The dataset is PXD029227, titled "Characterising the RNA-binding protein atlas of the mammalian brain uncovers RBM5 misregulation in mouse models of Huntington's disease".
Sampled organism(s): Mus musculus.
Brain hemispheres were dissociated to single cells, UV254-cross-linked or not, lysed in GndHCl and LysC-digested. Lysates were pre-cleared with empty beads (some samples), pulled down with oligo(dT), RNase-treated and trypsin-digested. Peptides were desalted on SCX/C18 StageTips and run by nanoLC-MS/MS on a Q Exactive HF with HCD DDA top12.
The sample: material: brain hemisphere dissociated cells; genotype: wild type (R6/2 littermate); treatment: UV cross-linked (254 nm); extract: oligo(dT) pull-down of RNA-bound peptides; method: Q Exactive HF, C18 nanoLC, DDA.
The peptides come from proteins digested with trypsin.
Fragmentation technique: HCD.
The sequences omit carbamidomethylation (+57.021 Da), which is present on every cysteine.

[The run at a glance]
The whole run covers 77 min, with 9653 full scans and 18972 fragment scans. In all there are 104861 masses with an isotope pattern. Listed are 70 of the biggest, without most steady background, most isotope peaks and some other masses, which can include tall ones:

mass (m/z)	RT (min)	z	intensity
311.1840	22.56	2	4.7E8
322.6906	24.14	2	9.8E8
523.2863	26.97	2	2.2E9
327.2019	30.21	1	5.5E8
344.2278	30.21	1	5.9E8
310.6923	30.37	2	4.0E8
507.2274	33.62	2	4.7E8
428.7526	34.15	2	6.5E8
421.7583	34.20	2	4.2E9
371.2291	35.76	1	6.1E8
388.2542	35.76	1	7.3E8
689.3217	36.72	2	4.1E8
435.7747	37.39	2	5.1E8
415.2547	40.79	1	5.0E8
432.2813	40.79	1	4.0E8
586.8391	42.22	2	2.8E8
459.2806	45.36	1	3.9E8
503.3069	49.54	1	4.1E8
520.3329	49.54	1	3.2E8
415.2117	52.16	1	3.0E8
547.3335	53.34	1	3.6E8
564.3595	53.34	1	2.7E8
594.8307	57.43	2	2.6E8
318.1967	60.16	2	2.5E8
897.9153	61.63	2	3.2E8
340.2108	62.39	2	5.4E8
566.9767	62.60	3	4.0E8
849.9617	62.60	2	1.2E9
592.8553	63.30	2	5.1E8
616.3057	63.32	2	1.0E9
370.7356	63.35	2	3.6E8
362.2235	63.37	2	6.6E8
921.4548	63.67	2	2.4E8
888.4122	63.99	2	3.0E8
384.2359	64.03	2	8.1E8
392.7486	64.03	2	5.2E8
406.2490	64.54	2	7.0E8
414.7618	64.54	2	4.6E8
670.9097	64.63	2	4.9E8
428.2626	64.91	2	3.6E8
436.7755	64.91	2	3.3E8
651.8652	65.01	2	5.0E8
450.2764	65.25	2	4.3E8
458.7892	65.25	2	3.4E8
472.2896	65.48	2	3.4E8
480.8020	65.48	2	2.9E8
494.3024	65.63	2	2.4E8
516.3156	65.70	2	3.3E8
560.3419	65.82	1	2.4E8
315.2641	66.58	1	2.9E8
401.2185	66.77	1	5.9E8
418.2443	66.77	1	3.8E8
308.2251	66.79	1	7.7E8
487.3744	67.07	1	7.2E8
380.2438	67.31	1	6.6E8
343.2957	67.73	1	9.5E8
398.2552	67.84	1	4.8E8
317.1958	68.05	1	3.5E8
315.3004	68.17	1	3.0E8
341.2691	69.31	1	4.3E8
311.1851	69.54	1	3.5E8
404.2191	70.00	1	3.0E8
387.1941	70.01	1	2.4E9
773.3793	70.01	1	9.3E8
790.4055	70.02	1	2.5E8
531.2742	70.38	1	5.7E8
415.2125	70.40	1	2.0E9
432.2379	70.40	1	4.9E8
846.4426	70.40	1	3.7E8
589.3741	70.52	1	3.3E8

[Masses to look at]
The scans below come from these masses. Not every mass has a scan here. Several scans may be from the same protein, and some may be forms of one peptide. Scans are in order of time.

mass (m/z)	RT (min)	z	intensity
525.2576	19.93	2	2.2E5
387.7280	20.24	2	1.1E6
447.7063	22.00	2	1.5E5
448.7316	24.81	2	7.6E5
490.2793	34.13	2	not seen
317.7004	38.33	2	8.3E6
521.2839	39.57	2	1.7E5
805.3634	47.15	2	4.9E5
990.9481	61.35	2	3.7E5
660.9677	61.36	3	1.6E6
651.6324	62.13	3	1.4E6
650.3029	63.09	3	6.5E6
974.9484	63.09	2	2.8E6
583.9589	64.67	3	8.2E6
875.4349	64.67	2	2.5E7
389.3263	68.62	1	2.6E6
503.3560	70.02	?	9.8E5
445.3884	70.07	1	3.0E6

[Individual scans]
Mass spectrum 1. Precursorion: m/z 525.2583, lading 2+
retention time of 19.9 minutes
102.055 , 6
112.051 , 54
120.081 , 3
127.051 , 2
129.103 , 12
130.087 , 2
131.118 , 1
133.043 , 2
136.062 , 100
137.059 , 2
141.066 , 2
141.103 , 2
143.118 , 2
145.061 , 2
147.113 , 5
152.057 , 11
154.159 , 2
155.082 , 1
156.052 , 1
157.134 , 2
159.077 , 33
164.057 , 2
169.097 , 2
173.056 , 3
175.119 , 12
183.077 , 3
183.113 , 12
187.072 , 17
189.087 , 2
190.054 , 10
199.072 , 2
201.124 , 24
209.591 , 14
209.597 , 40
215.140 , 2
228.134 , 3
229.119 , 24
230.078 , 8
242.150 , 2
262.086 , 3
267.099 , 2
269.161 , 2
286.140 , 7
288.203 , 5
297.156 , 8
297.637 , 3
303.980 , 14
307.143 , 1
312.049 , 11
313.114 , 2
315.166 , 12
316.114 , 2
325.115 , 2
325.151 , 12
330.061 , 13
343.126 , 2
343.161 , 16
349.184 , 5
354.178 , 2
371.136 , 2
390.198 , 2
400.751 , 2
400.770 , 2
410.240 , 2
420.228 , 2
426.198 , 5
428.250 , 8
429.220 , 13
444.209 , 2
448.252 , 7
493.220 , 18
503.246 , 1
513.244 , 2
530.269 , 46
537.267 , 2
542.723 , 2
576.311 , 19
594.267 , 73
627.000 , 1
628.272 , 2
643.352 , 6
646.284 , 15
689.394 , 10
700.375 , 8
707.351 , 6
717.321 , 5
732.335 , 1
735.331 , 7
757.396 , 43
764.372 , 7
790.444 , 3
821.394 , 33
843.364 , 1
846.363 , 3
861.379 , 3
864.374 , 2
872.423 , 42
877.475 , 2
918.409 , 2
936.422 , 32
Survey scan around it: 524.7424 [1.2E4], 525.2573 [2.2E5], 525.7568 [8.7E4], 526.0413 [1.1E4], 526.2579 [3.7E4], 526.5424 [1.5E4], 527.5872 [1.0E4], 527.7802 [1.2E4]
Annotation:
175.119	y1 +R
493.220	y4 +GNM(+15.99)
594.267	y5 +T
297.637	y5^2
707.351	y6 +I
354.178	y6^2
764.372	y7 +G
821.394	y8 +G
936.422	y9 +D
229.119	b2 +ID
286.140	b3 +G
343.161	b4 +G
429.220	y4-CH4SO
530.269	y5-CH4SO
643.352	y6-CH4SO
700.375	y7-CH4SO
757.396	y8-CH4SO
872.423	y9-CH4SO
918.409	y9-H2O
325.151	b4-H2O
201.124	a2
315.166	a4
228.134	int(GGI)
230.078	int(DGG)
Shortlist: {"IDGGITGNM(+15.99)R": "99%"}

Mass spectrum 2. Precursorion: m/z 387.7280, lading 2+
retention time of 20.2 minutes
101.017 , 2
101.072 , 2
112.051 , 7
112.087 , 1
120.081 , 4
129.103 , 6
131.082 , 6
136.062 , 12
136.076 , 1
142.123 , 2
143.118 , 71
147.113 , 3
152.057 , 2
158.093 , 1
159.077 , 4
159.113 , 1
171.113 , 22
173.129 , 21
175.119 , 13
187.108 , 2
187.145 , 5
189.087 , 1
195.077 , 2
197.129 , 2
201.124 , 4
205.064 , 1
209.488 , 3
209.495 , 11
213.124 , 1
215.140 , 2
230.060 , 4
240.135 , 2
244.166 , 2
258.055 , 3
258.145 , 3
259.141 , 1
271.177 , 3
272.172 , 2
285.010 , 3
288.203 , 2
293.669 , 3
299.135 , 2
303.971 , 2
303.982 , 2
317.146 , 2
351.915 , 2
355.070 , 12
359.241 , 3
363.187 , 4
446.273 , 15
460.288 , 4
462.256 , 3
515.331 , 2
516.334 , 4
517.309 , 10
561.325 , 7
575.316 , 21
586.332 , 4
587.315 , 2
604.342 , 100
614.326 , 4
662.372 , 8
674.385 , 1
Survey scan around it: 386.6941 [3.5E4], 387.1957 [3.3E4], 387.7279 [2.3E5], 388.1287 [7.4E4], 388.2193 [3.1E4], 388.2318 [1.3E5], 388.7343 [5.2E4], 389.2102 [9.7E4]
Annotation:
175.119	y1 +R
288.203	y2 +L
359.241	y3 +A
446.273	y4 +S
517.309	y5 +A
604.342	y6 +S
171.113	b2 +AV
258.145	b3 +S
158.093	y1-NH3
271.177	y2-NH3
586.332	y6-H2O
587.315	y6-NH3
293.669	y6-H2O^2
240.135	b3-H2O
143.118	a2
131.082	int(SA-CO)
159.077	int(SA)
159.113	int(VS-CO)
187.108	int(VS)
317.146	int(SASA)
112.087	Imm-R-NH3
Shortlist: {"AVSASALR": "99%"}

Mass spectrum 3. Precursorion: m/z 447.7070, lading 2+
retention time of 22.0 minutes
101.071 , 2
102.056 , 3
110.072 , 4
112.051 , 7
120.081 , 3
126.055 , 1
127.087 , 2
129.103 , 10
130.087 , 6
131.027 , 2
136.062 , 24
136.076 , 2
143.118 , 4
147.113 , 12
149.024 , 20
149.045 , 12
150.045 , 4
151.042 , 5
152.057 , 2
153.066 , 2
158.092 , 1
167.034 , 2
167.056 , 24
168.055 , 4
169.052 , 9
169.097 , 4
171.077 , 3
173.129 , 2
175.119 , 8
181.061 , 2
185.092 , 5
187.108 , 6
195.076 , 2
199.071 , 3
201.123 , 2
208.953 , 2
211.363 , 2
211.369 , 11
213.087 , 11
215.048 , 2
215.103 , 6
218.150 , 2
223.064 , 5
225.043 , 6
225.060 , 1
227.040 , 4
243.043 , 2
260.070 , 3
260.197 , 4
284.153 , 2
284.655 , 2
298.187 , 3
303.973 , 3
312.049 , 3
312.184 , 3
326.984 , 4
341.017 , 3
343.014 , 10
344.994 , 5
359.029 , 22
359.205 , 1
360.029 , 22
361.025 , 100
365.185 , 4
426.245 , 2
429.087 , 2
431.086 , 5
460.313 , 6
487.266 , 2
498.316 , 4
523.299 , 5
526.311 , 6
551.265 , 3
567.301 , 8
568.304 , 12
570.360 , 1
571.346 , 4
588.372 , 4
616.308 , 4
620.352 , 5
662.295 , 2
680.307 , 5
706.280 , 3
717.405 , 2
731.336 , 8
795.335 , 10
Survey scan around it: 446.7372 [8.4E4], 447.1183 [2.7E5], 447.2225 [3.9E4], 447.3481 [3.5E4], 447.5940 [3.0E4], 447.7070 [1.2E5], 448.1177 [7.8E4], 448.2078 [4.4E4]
Annotation:
147.113	y1 +K
218.150	y2 +A
365.185	y3 +M(+15.99)
551.265	y4 +W
680.307	y5 +E
795.335	y6 +D
215.103	b2 +VD
129.103	y1-H2O
130.087	y1-NH3
201.123	y2-NH3
487.266	y4-CH4SO
616.308	y5-CH4SO
662.295	y5-H2O
731.336	y6-CH4SO
187.108	a2
102.056	Imm-E
Shortlist: {"VDEWM(+15.99)AK": "90%"}

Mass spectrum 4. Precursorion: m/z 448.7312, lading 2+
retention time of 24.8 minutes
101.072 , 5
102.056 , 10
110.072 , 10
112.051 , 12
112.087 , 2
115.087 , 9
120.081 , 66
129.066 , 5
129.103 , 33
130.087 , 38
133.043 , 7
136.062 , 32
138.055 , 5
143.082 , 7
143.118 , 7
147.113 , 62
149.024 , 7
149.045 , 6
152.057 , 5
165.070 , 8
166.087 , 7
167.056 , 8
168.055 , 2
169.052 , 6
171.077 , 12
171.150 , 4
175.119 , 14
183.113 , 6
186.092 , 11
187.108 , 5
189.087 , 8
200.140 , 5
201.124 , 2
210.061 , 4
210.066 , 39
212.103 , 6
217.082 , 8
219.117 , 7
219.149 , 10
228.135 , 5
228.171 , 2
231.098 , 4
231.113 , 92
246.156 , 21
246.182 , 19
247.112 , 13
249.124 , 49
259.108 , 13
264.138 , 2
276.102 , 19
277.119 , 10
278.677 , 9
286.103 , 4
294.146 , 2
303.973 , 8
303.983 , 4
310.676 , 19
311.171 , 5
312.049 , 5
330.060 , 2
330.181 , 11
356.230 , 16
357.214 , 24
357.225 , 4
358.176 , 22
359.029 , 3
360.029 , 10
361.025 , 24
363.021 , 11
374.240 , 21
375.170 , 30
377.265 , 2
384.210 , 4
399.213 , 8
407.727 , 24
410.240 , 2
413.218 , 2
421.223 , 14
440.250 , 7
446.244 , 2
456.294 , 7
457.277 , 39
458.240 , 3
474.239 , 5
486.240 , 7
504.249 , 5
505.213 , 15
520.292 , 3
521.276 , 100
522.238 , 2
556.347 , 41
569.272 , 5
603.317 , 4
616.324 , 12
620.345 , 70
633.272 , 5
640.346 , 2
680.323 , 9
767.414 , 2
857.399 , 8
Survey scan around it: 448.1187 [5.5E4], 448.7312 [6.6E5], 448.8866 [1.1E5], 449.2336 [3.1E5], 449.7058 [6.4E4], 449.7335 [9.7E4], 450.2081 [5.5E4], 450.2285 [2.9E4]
Annotation:
147.113	y1 +K
246.182	y2 +V
374.240	y3 +Q
521.276	y4 +M(+15.99)
620.345	y5 +V
310.676	y5^2
767.414	y6 +F
384.210	y6^2
277.119	b2 +EF
129.103	y1-H2O
130.087	y1-NH3
228.171	y2-H2O
356.230	y3-H2O
357.214	y3-NH3
457.277	y4-CH4SO
504.249	y4-NH3
556.347	y5-CH4SO
603.317	y5-NH3
278.677	y5-CH4SO^2
259.108	b2-H2O
358.176	b3-H2O
505.213	b4-H2O
633.272	b5-H2O
102.056	a1
249.124	a2
200.140	int(QV-CO)
219.117	int(VM(+15.99)-CO)
228.135	int(QV)
247.112	int(VM(+15.99))
276.102	int(M(+15.99)Q)
375.170	int(VM(+15.99)Q)
474.239	int(VM(+15.99)QV)
522.238	int(FVM(+15.99)Q)
101.072	Imm-Q
120.081	Imm-F
Shortlist: {"EFVM(+15.99)QVK": "99%"}

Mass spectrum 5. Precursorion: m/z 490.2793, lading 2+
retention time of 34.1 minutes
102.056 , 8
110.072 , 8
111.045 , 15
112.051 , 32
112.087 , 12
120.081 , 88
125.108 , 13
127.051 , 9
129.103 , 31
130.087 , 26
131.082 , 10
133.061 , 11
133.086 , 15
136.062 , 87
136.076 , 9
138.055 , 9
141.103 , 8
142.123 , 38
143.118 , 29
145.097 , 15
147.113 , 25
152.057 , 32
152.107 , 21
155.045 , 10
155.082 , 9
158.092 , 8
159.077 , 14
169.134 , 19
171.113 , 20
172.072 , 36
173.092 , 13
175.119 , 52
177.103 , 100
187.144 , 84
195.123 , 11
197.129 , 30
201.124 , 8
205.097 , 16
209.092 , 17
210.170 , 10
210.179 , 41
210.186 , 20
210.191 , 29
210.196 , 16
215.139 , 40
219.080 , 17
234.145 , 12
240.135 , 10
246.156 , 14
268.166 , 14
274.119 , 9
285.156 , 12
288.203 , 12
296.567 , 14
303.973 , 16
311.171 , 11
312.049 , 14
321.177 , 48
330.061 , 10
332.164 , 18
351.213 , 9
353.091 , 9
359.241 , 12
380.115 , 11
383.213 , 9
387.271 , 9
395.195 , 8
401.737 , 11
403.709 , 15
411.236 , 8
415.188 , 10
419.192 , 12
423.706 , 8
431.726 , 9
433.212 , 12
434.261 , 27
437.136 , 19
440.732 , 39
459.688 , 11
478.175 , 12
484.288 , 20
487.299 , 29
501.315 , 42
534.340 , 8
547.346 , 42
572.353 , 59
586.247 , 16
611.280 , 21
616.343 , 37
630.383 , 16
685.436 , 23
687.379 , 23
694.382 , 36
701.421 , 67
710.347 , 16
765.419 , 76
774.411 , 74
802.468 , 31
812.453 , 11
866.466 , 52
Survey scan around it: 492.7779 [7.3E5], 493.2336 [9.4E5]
Annotation:
147.113	y1 +K
234.145	y2 +S
321.177	y3 +S
434.261	y4 +I
547.346	y5 +L
694.382	y6 +M(+15.99)
765.419	y7 +A
383.213	y7^2
866.466	y8 +T
215.139	b2 +LT
433.212	b4 +AM(+15.99)
129.103	y1-H2O
130.087	y1-NH3
630.383	y6-CH4SO
701.421	y7-CH4SO
351.213	y7-CH4SO^2
802.468	y8-CH4SO
197.129	b2-H2O
268.166	b3-H2O
187.144	a2
332.164	int(AM(+15.99)L)
Shortlist: {"LTAM(+15.99)LISSK": "99%"}
Likely co-fragmented peptide: GFSAEQIAR, charge 2, m/z 489.75; its peaks: y1 175.119, b2 205.097, y2 246.156, y3 359.241, y4 487.299, y5 616.343, y6 687.379, y7 774.411

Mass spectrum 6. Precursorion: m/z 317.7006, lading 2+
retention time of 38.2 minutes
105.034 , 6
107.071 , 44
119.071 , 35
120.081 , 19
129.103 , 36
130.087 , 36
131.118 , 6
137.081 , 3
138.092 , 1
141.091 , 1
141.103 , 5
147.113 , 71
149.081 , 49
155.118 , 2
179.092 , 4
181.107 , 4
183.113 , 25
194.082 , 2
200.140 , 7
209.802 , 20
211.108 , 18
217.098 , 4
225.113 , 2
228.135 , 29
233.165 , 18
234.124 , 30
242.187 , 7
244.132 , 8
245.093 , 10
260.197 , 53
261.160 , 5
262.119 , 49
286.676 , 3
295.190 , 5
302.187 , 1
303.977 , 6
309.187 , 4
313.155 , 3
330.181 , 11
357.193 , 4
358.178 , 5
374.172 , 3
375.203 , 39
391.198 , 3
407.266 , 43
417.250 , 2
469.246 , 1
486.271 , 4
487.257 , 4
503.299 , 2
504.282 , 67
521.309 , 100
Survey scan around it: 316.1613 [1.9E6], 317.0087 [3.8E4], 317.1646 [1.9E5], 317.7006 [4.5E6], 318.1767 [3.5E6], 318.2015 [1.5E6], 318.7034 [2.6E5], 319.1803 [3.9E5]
Annotation: no assignments
Shortlist: not identified

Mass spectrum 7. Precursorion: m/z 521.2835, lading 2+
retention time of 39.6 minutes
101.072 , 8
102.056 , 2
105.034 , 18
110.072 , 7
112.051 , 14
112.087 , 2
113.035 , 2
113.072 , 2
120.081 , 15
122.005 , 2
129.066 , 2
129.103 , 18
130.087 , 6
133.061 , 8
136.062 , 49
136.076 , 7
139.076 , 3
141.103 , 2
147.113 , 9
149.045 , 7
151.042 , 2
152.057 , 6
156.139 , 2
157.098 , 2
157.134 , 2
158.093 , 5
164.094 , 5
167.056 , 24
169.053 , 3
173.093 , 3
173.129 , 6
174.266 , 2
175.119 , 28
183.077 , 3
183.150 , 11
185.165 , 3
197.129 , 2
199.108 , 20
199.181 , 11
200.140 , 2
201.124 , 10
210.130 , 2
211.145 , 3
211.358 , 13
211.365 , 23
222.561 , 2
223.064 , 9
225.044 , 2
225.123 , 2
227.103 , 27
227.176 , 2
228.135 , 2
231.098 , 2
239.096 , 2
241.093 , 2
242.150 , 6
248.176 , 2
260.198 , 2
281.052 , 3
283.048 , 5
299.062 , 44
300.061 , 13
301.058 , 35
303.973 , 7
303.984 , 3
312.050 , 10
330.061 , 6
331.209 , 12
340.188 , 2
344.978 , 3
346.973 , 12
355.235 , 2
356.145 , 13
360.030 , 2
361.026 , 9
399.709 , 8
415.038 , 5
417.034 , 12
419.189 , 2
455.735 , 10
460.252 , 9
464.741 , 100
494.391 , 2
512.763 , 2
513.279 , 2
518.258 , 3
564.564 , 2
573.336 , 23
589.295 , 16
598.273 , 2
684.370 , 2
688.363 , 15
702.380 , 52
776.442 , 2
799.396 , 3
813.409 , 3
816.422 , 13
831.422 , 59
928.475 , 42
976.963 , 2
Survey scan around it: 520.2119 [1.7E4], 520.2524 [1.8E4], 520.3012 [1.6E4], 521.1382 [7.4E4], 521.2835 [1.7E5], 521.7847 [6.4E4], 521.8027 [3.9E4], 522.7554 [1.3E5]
Annotation:
175.119	y1 +R
331.209	y3 +GV
460.252	y4 +E
573.336	y5 +L
702.380	y6 +E
831.422	y7 +E
928.475	y8 +P
464.741	y8^2
211.145	b2 +IP
340.188	b3 +E
158.093	y1-NH3
684.370	y6-H2O
813.409	y7-H2O
455.735	y8-H2O^2
183.150	a2
356.145	int(PEE)
598.273	int(PEELE)
102.056	Imm-E
112.087	Imm-R-NH3
Shortlist: {"IPEELEGVR": "99%"}

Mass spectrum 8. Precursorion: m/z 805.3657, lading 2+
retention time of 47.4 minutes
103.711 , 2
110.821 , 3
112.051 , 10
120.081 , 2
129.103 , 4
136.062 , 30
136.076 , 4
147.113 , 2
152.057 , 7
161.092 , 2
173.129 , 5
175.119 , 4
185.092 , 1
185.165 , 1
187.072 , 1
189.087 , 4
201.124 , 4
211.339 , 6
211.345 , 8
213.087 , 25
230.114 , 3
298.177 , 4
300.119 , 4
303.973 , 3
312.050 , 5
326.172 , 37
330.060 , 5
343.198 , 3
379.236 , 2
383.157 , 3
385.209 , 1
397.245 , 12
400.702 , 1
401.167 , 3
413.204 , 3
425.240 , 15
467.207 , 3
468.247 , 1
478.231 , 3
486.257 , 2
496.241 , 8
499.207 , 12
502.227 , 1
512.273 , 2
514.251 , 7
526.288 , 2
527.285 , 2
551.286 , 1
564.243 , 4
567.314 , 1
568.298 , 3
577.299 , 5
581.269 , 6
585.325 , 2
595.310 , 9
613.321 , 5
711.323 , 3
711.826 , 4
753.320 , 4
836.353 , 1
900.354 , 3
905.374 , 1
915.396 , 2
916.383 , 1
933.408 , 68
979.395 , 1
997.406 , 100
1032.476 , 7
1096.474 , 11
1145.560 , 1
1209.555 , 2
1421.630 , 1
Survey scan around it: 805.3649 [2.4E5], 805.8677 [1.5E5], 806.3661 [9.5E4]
Annotation:
175.119	y1 +R
581.269	y4 +W(+31.99)TS
753.320	y6 +GD
900.354	y7 +M(+15.99)
997.406	y8 +P
499.207	y8^2
1096.474	y9 +V
1209.555	y10 +L
1421.630	y12 +PD
711.323	y12^2
189.087	b2 +TS
401.167	b4 +PD
514.251	b5 +L
613.321	b6 +V
564.243	y4-NH3
836.353	y7-CH4SO
933.408	y8-CH4SO
979.395	y8-H2O
467.207	y8-CH4SO^2
1032.476	y9-CH4SO
1145.560	y10-CH4SO
383.157	b4-H2O
496.241	b5-H2O
595.310	b6-H2O
161.092	a2
486.257	a5
585.325	a6
300.119	int(SPD)
326.172	int(PDL)
413.204	int(SPDL)
425.240	int(PDLV)
711.826	y12^2 13C
Shortlist: {"TSPDLVPM(+15.99)GDW(+31.99)TSR": "85%"}

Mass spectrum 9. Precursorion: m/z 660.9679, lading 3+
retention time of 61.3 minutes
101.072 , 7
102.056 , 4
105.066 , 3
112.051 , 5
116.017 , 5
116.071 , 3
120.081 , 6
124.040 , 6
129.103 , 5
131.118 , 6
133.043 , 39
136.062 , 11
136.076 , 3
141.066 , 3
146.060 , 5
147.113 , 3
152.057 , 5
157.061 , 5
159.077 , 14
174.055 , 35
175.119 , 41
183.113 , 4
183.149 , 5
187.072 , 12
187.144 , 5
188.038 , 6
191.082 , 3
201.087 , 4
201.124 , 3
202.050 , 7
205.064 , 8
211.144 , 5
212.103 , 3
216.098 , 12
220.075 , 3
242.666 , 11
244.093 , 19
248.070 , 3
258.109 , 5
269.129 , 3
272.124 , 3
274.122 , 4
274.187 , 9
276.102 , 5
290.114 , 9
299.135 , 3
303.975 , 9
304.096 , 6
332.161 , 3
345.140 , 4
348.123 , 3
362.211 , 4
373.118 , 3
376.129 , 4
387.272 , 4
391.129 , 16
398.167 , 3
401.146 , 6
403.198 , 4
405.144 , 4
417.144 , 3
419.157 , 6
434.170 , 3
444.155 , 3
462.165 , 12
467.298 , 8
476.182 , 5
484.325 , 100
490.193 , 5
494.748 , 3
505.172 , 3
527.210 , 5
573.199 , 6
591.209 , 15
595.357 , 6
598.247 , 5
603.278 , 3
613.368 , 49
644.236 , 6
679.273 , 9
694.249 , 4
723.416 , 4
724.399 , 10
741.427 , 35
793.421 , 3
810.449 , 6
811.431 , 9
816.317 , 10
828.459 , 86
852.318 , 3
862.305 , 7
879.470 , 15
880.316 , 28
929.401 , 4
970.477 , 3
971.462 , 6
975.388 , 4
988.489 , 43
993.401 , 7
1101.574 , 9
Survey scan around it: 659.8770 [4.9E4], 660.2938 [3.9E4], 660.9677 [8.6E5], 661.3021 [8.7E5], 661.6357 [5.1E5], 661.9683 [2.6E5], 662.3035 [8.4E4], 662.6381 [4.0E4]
Annotation:
175.119	y1 +R
274.187	y2 +V
387.272	y3 +L
484.325	y4 +P
242.666	y4^2
613.368	y5 +E
741.427	y6 +Q
828.459	y7 +S
988.489	y8 +C
494.748	y8^2
1101.574	y9 +L
187.072	b2 +DA
244.093	b3 +G
391.129	b4 +M(+15.99)
462.165	b5 +A
591.209	b6 +E
880.316	b8 +AW(+31.99)
993.401	b9 +L
467.298	y4-NH3
595.357	y5-H2O
723.416	y6-H2O
724.399	y6-NH3
362.211	y6-H2O^2
810.449	y7-H2O
811.431	y7-NH3
970.477	y8-H2O
971.462	y8-NH3
373.118	b4-H2O
398.167	b5-CH4SO
444.155	b5-H2O
527.210	b6-CH4SO
573.199	b6-H2O
598.247	b7-CH4SO
644.236	b7-H2O
816.317	b8-CH4SO
862.305	b8-H2O
929.401	b9-CH4SO
975.388	b9-H2O
159.077	a2
216.098	a3
434.170	a5
852.318	a8
183.149	int(PL-CO)
201.087	int(AE)
205.064	int(GM(+15.99))
211.144	int(PL)
220.075	int(CS-CO)
248.070	int(CS)
258.109	int(QE)
272.124	int(AEA)
274.122	int(LC)
276.102	int(AGM(+15.99))
290.114	int(AW(+31.99))
332.161	int(W(+31.99)L)
345.140	int(SQE)
348.123	int(M(+15.99)AE)
376.129	int(CSQ)
401.146	int(EAW(+31.99)-H2O)
403.198	int(AW(+31.99)L)
405.144	int(GM(+15.99)AE)
419.157	int(EAW(+31.99))
490.193	int(AEAW(+31.99))
505.172	int(CSQE)
101.072	Imm-Q
102.056	Imm-E
133.043	Imm-C(cam)
Shortlist: {"DAGM(+15.99)AEAW(+31.99)LCSQEPLVR": "90%"}

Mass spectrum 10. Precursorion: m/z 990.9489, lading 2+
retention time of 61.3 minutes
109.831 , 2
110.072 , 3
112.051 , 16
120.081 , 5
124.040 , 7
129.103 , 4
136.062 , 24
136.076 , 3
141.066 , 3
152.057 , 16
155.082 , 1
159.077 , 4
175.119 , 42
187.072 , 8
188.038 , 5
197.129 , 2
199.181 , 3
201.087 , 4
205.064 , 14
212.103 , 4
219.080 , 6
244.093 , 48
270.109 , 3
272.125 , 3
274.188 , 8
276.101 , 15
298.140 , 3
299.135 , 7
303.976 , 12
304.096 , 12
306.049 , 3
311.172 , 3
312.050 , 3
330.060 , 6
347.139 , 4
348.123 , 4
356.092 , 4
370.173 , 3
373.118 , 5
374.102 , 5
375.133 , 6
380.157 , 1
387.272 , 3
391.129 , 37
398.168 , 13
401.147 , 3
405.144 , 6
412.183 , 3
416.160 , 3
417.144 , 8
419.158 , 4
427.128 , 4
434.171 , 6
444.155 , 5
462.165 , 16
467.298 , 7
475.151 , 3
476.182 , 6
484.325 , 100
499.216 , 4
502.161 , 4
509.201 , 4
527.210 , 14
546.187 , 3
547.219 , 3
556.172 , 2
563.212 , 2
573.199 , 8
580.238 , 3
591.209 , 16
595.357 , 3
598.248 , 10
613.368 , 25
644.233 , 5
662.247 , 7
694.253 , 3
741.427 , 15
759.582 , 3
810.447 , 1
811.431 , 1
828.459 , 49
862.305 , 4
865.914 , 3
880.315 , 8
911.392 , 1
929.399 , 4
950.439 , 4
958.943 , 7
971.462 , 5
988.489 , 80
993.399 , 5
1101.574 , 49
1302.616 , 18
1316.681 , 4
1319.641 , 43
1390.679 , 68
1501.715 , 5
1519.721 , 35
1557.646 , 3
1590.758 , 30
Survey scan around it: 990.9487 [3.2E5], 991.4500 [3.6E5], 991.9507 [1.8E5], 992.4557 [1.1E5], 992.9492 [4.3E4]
Same neutral mass as scan 9, at another charge and at about the same time. Recurring here: scan 9's y2, y3, y4, y5, y6, y7, y8 and y9.
Annotation:
175.119	y1 +R
274.188	y2 +V
387.272	y3 +L
484.325	y4 +P
613.368	y5 +E
741.427	y6 +Q
828.459	y7 +S
988.489	y8 +C
1101.574	y9 +L
1319.641	y10 +W(+31.99)
1390.679	y11 +A
1519.721	y12 +E
1590.758	y13 +A
187.072	b2 +DA
244.093	b3 +G
391.129	b4 +M(+15.99)
462.165	b5 +A
591.209	b6 +E
662.247	b7 +A
880.315	b8 +W(+31.99)
993.399	b9 +L
467.298	y4-NH3
595.357	y5-H2O
810.447	y7-H2O
811.431	y7-NH3
971.462	y8-NH3
1302.616	y10-NH3
1501.715	y12-H2O
373.118	b4-H2O
398.168	b5-CH4SO
444.155	b5-H2O
527.210	b6-CH4SO
573.199	b6-H2O
598.248	b7-CH4SO
644.233	b7-H2O
862.305	b8-H2O
929.399	b9-CH4SO
159.077	a2
434.171	a5
563.212	a6
958.943	prec-CH4SO^2
201.087	int(AE)
205.064	int(GM(+15.99))
219.080	int(M(+15.99)A)
272.125	int(AEA)
276.101	int(AGM(+15.99))
347.139	int(AGM(+15.99)A)
348.123	int(M(+15.99)AE)
401.147	int(EAW(+31.99)-H2O)
405.144	int(GM(+15.99)AE)
419.158	int(EAW(+31.99))
Shortlist: {"DAGM(+15.99)AEAW(+31.99)LCSQEPLVR": "90%"}

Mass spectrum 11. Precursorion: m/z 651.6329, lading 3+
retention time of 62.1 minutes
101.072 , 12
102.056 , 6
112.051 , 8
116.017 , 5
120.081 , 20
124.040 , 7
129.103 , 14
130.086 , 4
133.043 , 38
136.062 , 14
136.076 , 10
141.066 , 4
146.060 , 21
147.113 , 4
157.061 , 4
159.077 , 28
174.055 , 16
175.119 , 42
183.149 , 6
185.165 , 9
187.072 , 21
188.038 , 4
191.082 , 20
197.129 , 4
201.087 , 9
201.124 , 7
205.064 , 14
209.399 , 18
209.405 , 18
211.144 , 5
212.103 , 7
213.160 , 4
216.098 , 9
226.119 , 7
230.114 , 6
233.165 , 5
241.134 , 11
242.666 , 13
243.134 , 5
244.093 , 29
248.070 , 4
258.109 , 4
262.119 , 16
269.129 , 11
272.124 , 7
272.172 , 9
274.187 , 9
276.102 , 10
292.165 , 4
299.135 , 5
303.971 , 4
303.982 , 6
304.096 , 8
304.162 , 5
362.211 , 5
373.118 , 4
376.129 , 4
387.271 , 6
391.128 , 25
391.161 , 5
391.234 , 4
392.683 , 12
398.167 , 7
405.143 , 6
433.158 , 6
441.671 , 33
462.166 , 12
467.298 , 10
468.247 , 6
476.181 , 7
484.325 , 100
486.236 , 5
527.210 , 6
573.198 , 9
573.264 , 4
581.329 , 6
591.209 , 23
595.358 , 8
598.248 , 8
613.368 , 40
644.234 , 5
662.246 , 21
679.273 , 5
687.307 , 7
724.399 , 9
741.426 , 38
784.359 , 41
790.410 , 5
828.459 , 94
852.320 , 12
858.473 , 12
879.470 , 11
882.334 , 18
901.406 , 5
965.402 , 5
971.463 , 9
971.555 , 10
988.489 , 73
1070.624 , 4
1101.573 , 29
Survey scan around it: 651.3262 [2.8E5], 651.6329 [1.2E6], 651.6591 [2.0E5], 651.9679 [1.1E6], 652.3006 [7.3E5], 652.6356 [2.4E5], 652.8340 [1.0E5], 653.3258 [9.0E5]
Relative to scan 9, this peptide measures about 28.01 Da lighter. The peaks in common include scan 9's y3, y4, y4^2, y5, y6, y7, y8 and y9. Shifted by that mass: scan 9's b8 to 852.320, b9 to 965.402.
Annotation:
175.119	y1 +R
274.187	y2 +V
387.271	y3 +L
484.325	y4 +P
242.666	y4^2
613.368	y5 +E
741.426	y6 +Q
828.459	y7 +S
988.489	y8 +C
1101.573	y9 +L
187.072	b2 +DA
244.093	b3 +G
391.128	b4 +M(+15.99)
462.166	b5 +A
591.209	b6 +E
662.246	b7 +A
852.320	b8 +W(+3.99)
965.402	b9 +L
467.298	y4-NH3
595.358	y5-H2O
724.399	y6-NH3
362.211	y6-H2O^2
971.463	y8-NH3
486.236	y8-NH3^2
373.118	b4-H2O
398.167	b5-CH4SO
527.210	b6-CH4SO
573.198	b6-H2O
598.248	b7-CH4SO
644.234	b7-H2O
901.406	b9-CH4SO
159.077	a2
216.098	a3
183.149	int(PL-CO)
185.165	int(LV-CO)
201.087	int(AE)
205.064	int(GM(+15.99))
211.144	int(PL)
213.160	int(LV)
230.114	int(QE-CO)
248.070	int(CS)
258.109	int(QE)
262.119	int(AW(+3.99))
272.124	int(AEA)
276.102	int(AGM(+15.99))
376.129	int(CSQ)
391.161	int(EAW(+3.99))
405.143	int(GM(+15.99)AE)
468.247	int(QEPL)
101.072	Imm-Q
102.056	Imm-E
133.043	Imm-C(cam)
Shortlist: {"DAGM(+15.99)AEAW(+3.99)LCSQEPLVR": "90%"}

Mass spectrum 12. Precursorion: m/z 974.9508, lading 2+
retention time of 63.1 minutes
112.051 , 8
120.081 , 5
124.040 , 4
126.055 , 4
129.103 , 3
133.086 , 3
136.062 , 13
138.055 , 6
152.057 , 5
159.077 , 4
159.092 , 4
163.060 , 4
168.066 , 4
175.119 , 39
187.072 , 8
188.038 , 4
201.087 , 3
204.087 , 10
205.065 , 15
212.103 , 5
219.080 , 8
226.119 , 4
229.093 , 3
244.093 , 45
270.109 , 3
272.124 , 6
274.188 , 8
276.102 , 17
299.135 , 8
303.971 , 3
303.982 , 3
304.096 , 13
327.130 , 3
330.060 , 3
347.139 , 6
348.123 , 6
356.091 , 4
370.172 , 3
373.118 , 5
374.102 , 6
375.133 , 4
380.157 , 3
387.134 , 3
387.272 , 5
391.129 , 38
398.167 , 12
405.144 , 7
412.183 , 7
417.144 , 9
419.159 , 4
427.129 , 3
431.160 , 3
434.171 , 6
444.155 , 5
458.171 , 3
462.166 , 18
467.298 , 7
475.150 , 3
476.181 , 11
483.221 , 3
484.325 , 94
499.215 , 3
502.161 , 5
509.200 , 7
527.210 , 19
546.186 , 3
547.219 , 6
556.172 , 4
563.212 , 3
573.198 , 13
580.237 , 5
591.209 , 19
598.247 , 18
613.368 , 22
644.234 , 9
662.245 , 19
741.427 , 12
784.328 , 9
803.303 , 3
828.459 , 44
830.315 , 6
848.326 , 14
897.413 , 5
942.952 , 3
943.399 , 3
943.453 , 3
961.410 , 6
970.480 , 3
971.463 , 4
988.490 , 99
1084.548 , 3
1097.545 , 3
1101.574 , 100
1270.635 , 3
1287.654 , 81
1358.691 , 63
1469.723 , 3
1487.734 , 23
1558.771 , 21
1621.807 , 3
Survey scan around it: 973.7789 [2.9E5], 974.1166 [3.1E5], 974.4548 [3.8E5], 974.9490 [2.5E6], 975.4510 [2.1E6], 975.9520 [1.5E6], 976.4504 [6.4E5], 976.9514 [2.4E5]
Relative to scan 11, the neutral mass is about 3.99 Da lighter. Shared peaks include that scan's y2, y3, y4, y5, y6, y7, y8 and y9. Moved by the same mass: scan 11's b8 to 848.326, b9 to 961.410.
Annotation:
175.119	y1 +R
274.188	y2 +V
387.272	y3 +L
484.325	y4 +P
613.368	y5 +E
741.427	y6 +Q
828.459	y7 +S
988.490	y8 +C
1101.574	y9 +L
1287.654	y10 +W
1358.691	y11 +A
1487.734	y12 +E
1558.771	y13 +A
187.072	b2 +DA
244.093	b3 +G
391.129	b4 +M(+15.99)
462.166	b5 +A
591.209	b6 +E
662.245	b7 +A
848.326	b8 +W
961.410	b9 +L
467.298	y4-NH3
970.480	y8-H2O
971.463	y8-NH3
1084.548	y9-NH3
1270.635	y10-NH3
1469.723	y12-H2O
327.130	b4-CH4SO
373.118	b4-H2O
398.167	b5-CH4SO
444.155	b5-H2O
527.210	b6-CH4SO
573.198	b6-H2O
598.247	b7-CH4SO
644.234	b7-H2O
784.328	b8-CH4SO
830.315	b8-H2O
897.413	b9-CH4SO
943.399	b9-H2O
159.077	a2
434.171	a5
563.212	a6
942.952	prec-CH4SO^2
201.087	int(AE)
205.065	int(GM(+15.99))
219.080	int(M(+15.99)A)
272.124	int(AEA)
276.102	int(AGM(+15.99))
347.139	int(AGM(+15.99)A)
348.123	int(M(+15.99)AE)
405.144	int(GM(+15.99)AE)
419.159	int(M(+15.99)AEA)
159.092	Imm-W
943.453	prec-CH4SO^2 13C
Shortlist: {"DAGM(+15.99)AEAWLCSQEPLVR": "99%"}

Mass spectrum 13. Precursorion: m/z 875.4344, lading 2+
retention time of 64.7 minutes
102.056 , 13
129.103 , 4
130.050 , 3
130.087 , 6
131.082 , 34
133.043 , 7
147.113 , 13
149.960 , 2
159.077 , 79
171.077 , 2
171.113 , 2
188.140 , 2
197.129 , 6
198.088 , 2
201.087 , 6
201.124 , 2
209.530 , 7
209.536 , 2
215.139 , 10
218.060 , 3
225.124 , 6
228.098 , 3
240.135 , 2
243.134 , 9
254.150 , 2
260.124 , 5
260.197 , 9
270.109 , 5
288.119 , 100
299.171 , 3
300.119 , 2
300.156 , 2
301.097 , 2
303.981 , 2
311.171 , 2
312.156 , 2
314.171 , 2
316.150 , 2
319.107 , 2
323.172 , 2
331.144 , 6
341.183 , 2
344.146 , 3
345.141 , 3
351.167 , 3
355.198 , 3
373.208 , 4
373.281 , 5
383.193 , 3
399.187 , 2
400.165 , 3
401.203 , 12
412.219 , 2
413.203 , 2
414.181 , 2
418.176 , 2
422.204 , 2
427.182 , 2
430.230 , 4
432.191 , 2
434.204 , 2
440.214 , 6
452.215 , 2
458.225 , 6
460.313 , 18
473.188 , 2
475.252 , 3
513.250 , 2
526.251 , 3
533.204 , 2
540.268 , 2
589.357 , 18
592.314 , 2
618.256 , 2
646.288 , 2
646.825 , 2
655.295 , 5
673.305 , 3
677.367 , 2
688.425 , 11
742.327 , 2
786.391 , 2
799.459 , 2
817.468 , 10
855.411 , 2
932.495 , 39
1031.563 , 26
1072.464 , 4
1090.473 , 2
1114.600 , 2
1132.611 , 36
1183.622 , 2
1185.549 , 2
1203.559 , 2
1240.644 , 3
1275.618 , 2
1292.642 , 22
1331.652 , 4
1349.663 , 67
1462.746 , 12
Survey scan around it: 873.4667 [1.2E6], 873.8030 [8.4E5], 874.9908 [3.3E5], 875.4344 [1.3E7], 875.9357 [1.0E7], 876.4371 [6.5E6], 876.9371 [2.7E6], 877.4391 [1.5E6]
Annotation:
147.113	y1 +K
260.197	y2 +I
373.281	y3 +L
460.313	y4 +S
589.357	y5 +E
688.425	y6 +V
817.468	y7 +E
932.495	y8 +D
1031.563	y9 +V
1132.611	y10 +T
1292.642	y11 +C
646.825	y11^2
1349.663	y12 +G
1462.746	y13 +L
159.077	b2 +SA
288.119	b3 +E
401.203	b4 +L
458.225	b5 +G
618.256	b6 +C
129.103	y1-H2O
130.087	y1-NH3
799.459	y7-H2O
1114.600	y10-H2O
1275.618	y11-NH3
1331.652	y12-H2O
270.109	b3-H2O
383.193	b4-H2O
440.214	b5-H2O
131.082	a2
260.124	a3
373.208	a4
430.230	a5
171.113	int(LG)
201.087	int(AE)
201.124	int(TV)
215.139	int(EL-CO)
218.060	int(GC)
225.124	int(EL-H2O)
243.134	int(EL)
300.156	int(ELG)
301.097	int(GCT-H2O)
314.171	int(AEL)
316.150	int(TVD)
319.107	int(GCT)
331.144	int(LGC)
344.146	int(VDE)
418.176	int(GCTV)
432.191	int(LGCT)
473.188	int(DEVE)
102.056	Imm-E
133.043	Imm-C(cam)
Shortlist: {"SAELGCTVDEVESLIK": "99%"}

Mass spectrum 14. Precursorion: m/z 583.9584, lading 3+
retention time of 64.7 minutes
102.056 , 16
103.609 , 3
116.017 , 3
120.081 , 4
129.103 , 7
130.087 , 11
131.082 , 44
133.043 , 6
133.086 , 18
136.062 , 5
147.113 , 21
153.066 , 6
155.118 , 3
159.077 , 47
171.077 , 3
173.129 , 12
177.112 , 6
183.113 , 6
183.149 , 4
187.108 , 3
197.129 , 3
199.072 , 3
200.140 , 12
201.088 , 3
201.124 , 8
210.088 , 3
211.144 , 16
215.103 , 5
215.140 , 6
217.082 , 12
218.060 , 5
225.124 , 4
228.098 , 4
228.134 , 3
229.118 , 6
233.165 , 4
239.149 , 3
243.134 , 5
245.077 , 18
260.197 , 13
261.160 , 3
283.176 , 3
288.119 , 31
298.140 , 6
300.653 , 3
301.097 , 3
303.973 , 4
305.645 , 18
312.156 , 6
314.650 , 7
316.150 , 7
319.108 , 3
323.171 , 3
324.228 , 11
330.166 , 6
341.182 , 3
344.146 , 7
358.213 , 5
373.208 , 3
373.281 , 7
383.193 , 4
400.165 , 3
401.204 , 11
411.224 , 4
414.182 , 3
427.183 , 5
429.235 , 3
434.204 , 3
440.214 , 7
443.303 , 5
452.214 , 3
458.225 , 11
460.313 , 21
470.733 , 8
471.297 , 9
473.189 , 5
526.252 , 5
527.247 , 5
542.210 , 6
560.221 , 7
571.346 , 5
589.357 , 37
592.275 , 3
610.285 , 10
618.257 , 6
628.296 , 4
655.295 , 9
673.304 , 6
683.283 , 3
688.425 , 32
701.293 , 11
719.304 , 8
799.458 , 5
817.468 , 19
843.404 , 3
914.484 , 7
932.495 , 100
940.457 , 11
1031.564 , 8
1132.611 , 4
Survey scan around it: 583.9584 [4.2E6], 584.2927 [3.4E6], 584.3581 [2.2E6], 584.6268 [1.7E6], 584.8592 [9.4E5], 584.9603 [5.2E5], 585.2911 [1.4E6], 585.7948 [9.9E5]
Same neutral mass as scan 13, in a different charge state and at about the same time. Shared peaks include scan 13's y3, y4, y5, y6, y7, y8, y9 and y10.
Annotation:
147.113	y1 +K
260.197	y2 +I
373.281	y3 +L
460.313	y4 +S
589.357	y5 +E
688.425	y6 +V
817.468	y7 +E
932.495	y8 +D
1031.564	y9 +V
1132.611	y10 +T
159.077	b2 +SA
288.119	b3 +E
401.204	b4 +L
458.225	b5 +G
618.257	b6 +C
719.304	b7 +T
129.103	y1-H2O
130.087	y1-NH3
571.346	y5-H2O
799.458	y7-H2O
914.484	y8-H2O
383.193	b4-H2O
440.214	b5-H2O
701.293	b7-H2O
131.082	a2
373.208	a4
173.129	int(TV-CO)
183.113	int(TV-H2O)
187.108	int(VD-CO)
199.072	int(ES-H2O)
201.088	int(AE)
201.124	int(TV)
215.103	int(VD)
215.140	int(EL-CO)
217.082	int(ES)
218.060	int(GC)
225.124	int(EL-H2O)
229.118	int(EV)
243.134	int(EL)
245.077	int(DE)
298.140	int(TVD-H2O)
301.097	int(GCT-H2O)
312.156	int(ESL-H2O)
316.150	int(TVD)
319.108	int(GCT)
330.166	int(ESL)
344.146	int(VDE)
429.235	int(VESL)
473.189	int(DEVE)
102.056	Imm-E
133.043	Imm-C(cam)
Shortlist: {"SAELGCTVDEVESLIK": "99%"}

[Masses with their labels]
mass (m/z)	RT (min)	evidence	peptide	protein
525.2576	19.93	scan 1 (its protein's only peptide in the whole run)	IDGGITGNM(+15.99)R	Chd4 (rests on one peptide)
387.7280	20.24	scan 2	AVSASALR	Sptbn2
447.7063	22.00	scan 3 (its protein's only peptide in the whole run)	VDEWM(+15.99)AK	Eri3 (rests on one peptide)
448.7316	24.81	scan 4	EFVM(+15.99)QVK	Stau2 (or a close relative)
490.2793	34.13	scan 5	LTAM(+15.99)LISSK	Pi4ka
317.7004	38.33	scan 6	no label	-
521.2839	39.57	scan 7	IPEELEGVR	Pi4ka
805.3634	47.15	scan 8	TSPDLVPM(+15.99)GDW(+31.99)TSR	Ap2a2
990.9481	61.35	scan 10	DAGM(+15.99)AEAW(+31.99)LCSQEPLVR	Sptbn2
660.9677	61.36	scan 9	DAGM(+15.99)AEAW(+31.99)LCSQEPLVR	Sptbn2
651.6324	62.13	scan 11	DAGM(+15.99)AEAW(+3.99)LCSQEPLVR	Sptbn2
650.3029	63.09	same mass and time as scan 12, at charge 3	DAGM(+15.99)AEAWLCSQEPLVR	Sptbn2
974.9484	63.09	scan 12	DAGM(+15.99)AEAWLCSQEPLVR	Sptbn2
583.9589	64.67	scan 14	SAELGCTVDEVESLIK	Sptbn2
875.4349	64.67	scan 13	SAELGCTVDEVESLIK	Sptbn2
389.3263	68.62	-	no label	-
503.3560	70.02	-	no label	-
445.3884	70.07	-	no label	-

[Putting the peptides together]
- Scans 2, 9, 10, 11, 12, 13 and 14: 3 peptides of Spectrin beta chain (Sptbn2, Q68FG2). These scans cover residues 589-596 and 2021-2053 of its 2388 residues.
- Scans 5 and 7: 2 peptides of Phosphatidylinositol 4-kinase alpha (Pi4ka, E9Q3L2). These scans cover residues 222-230 and 1199-1207 of its 2105 residues.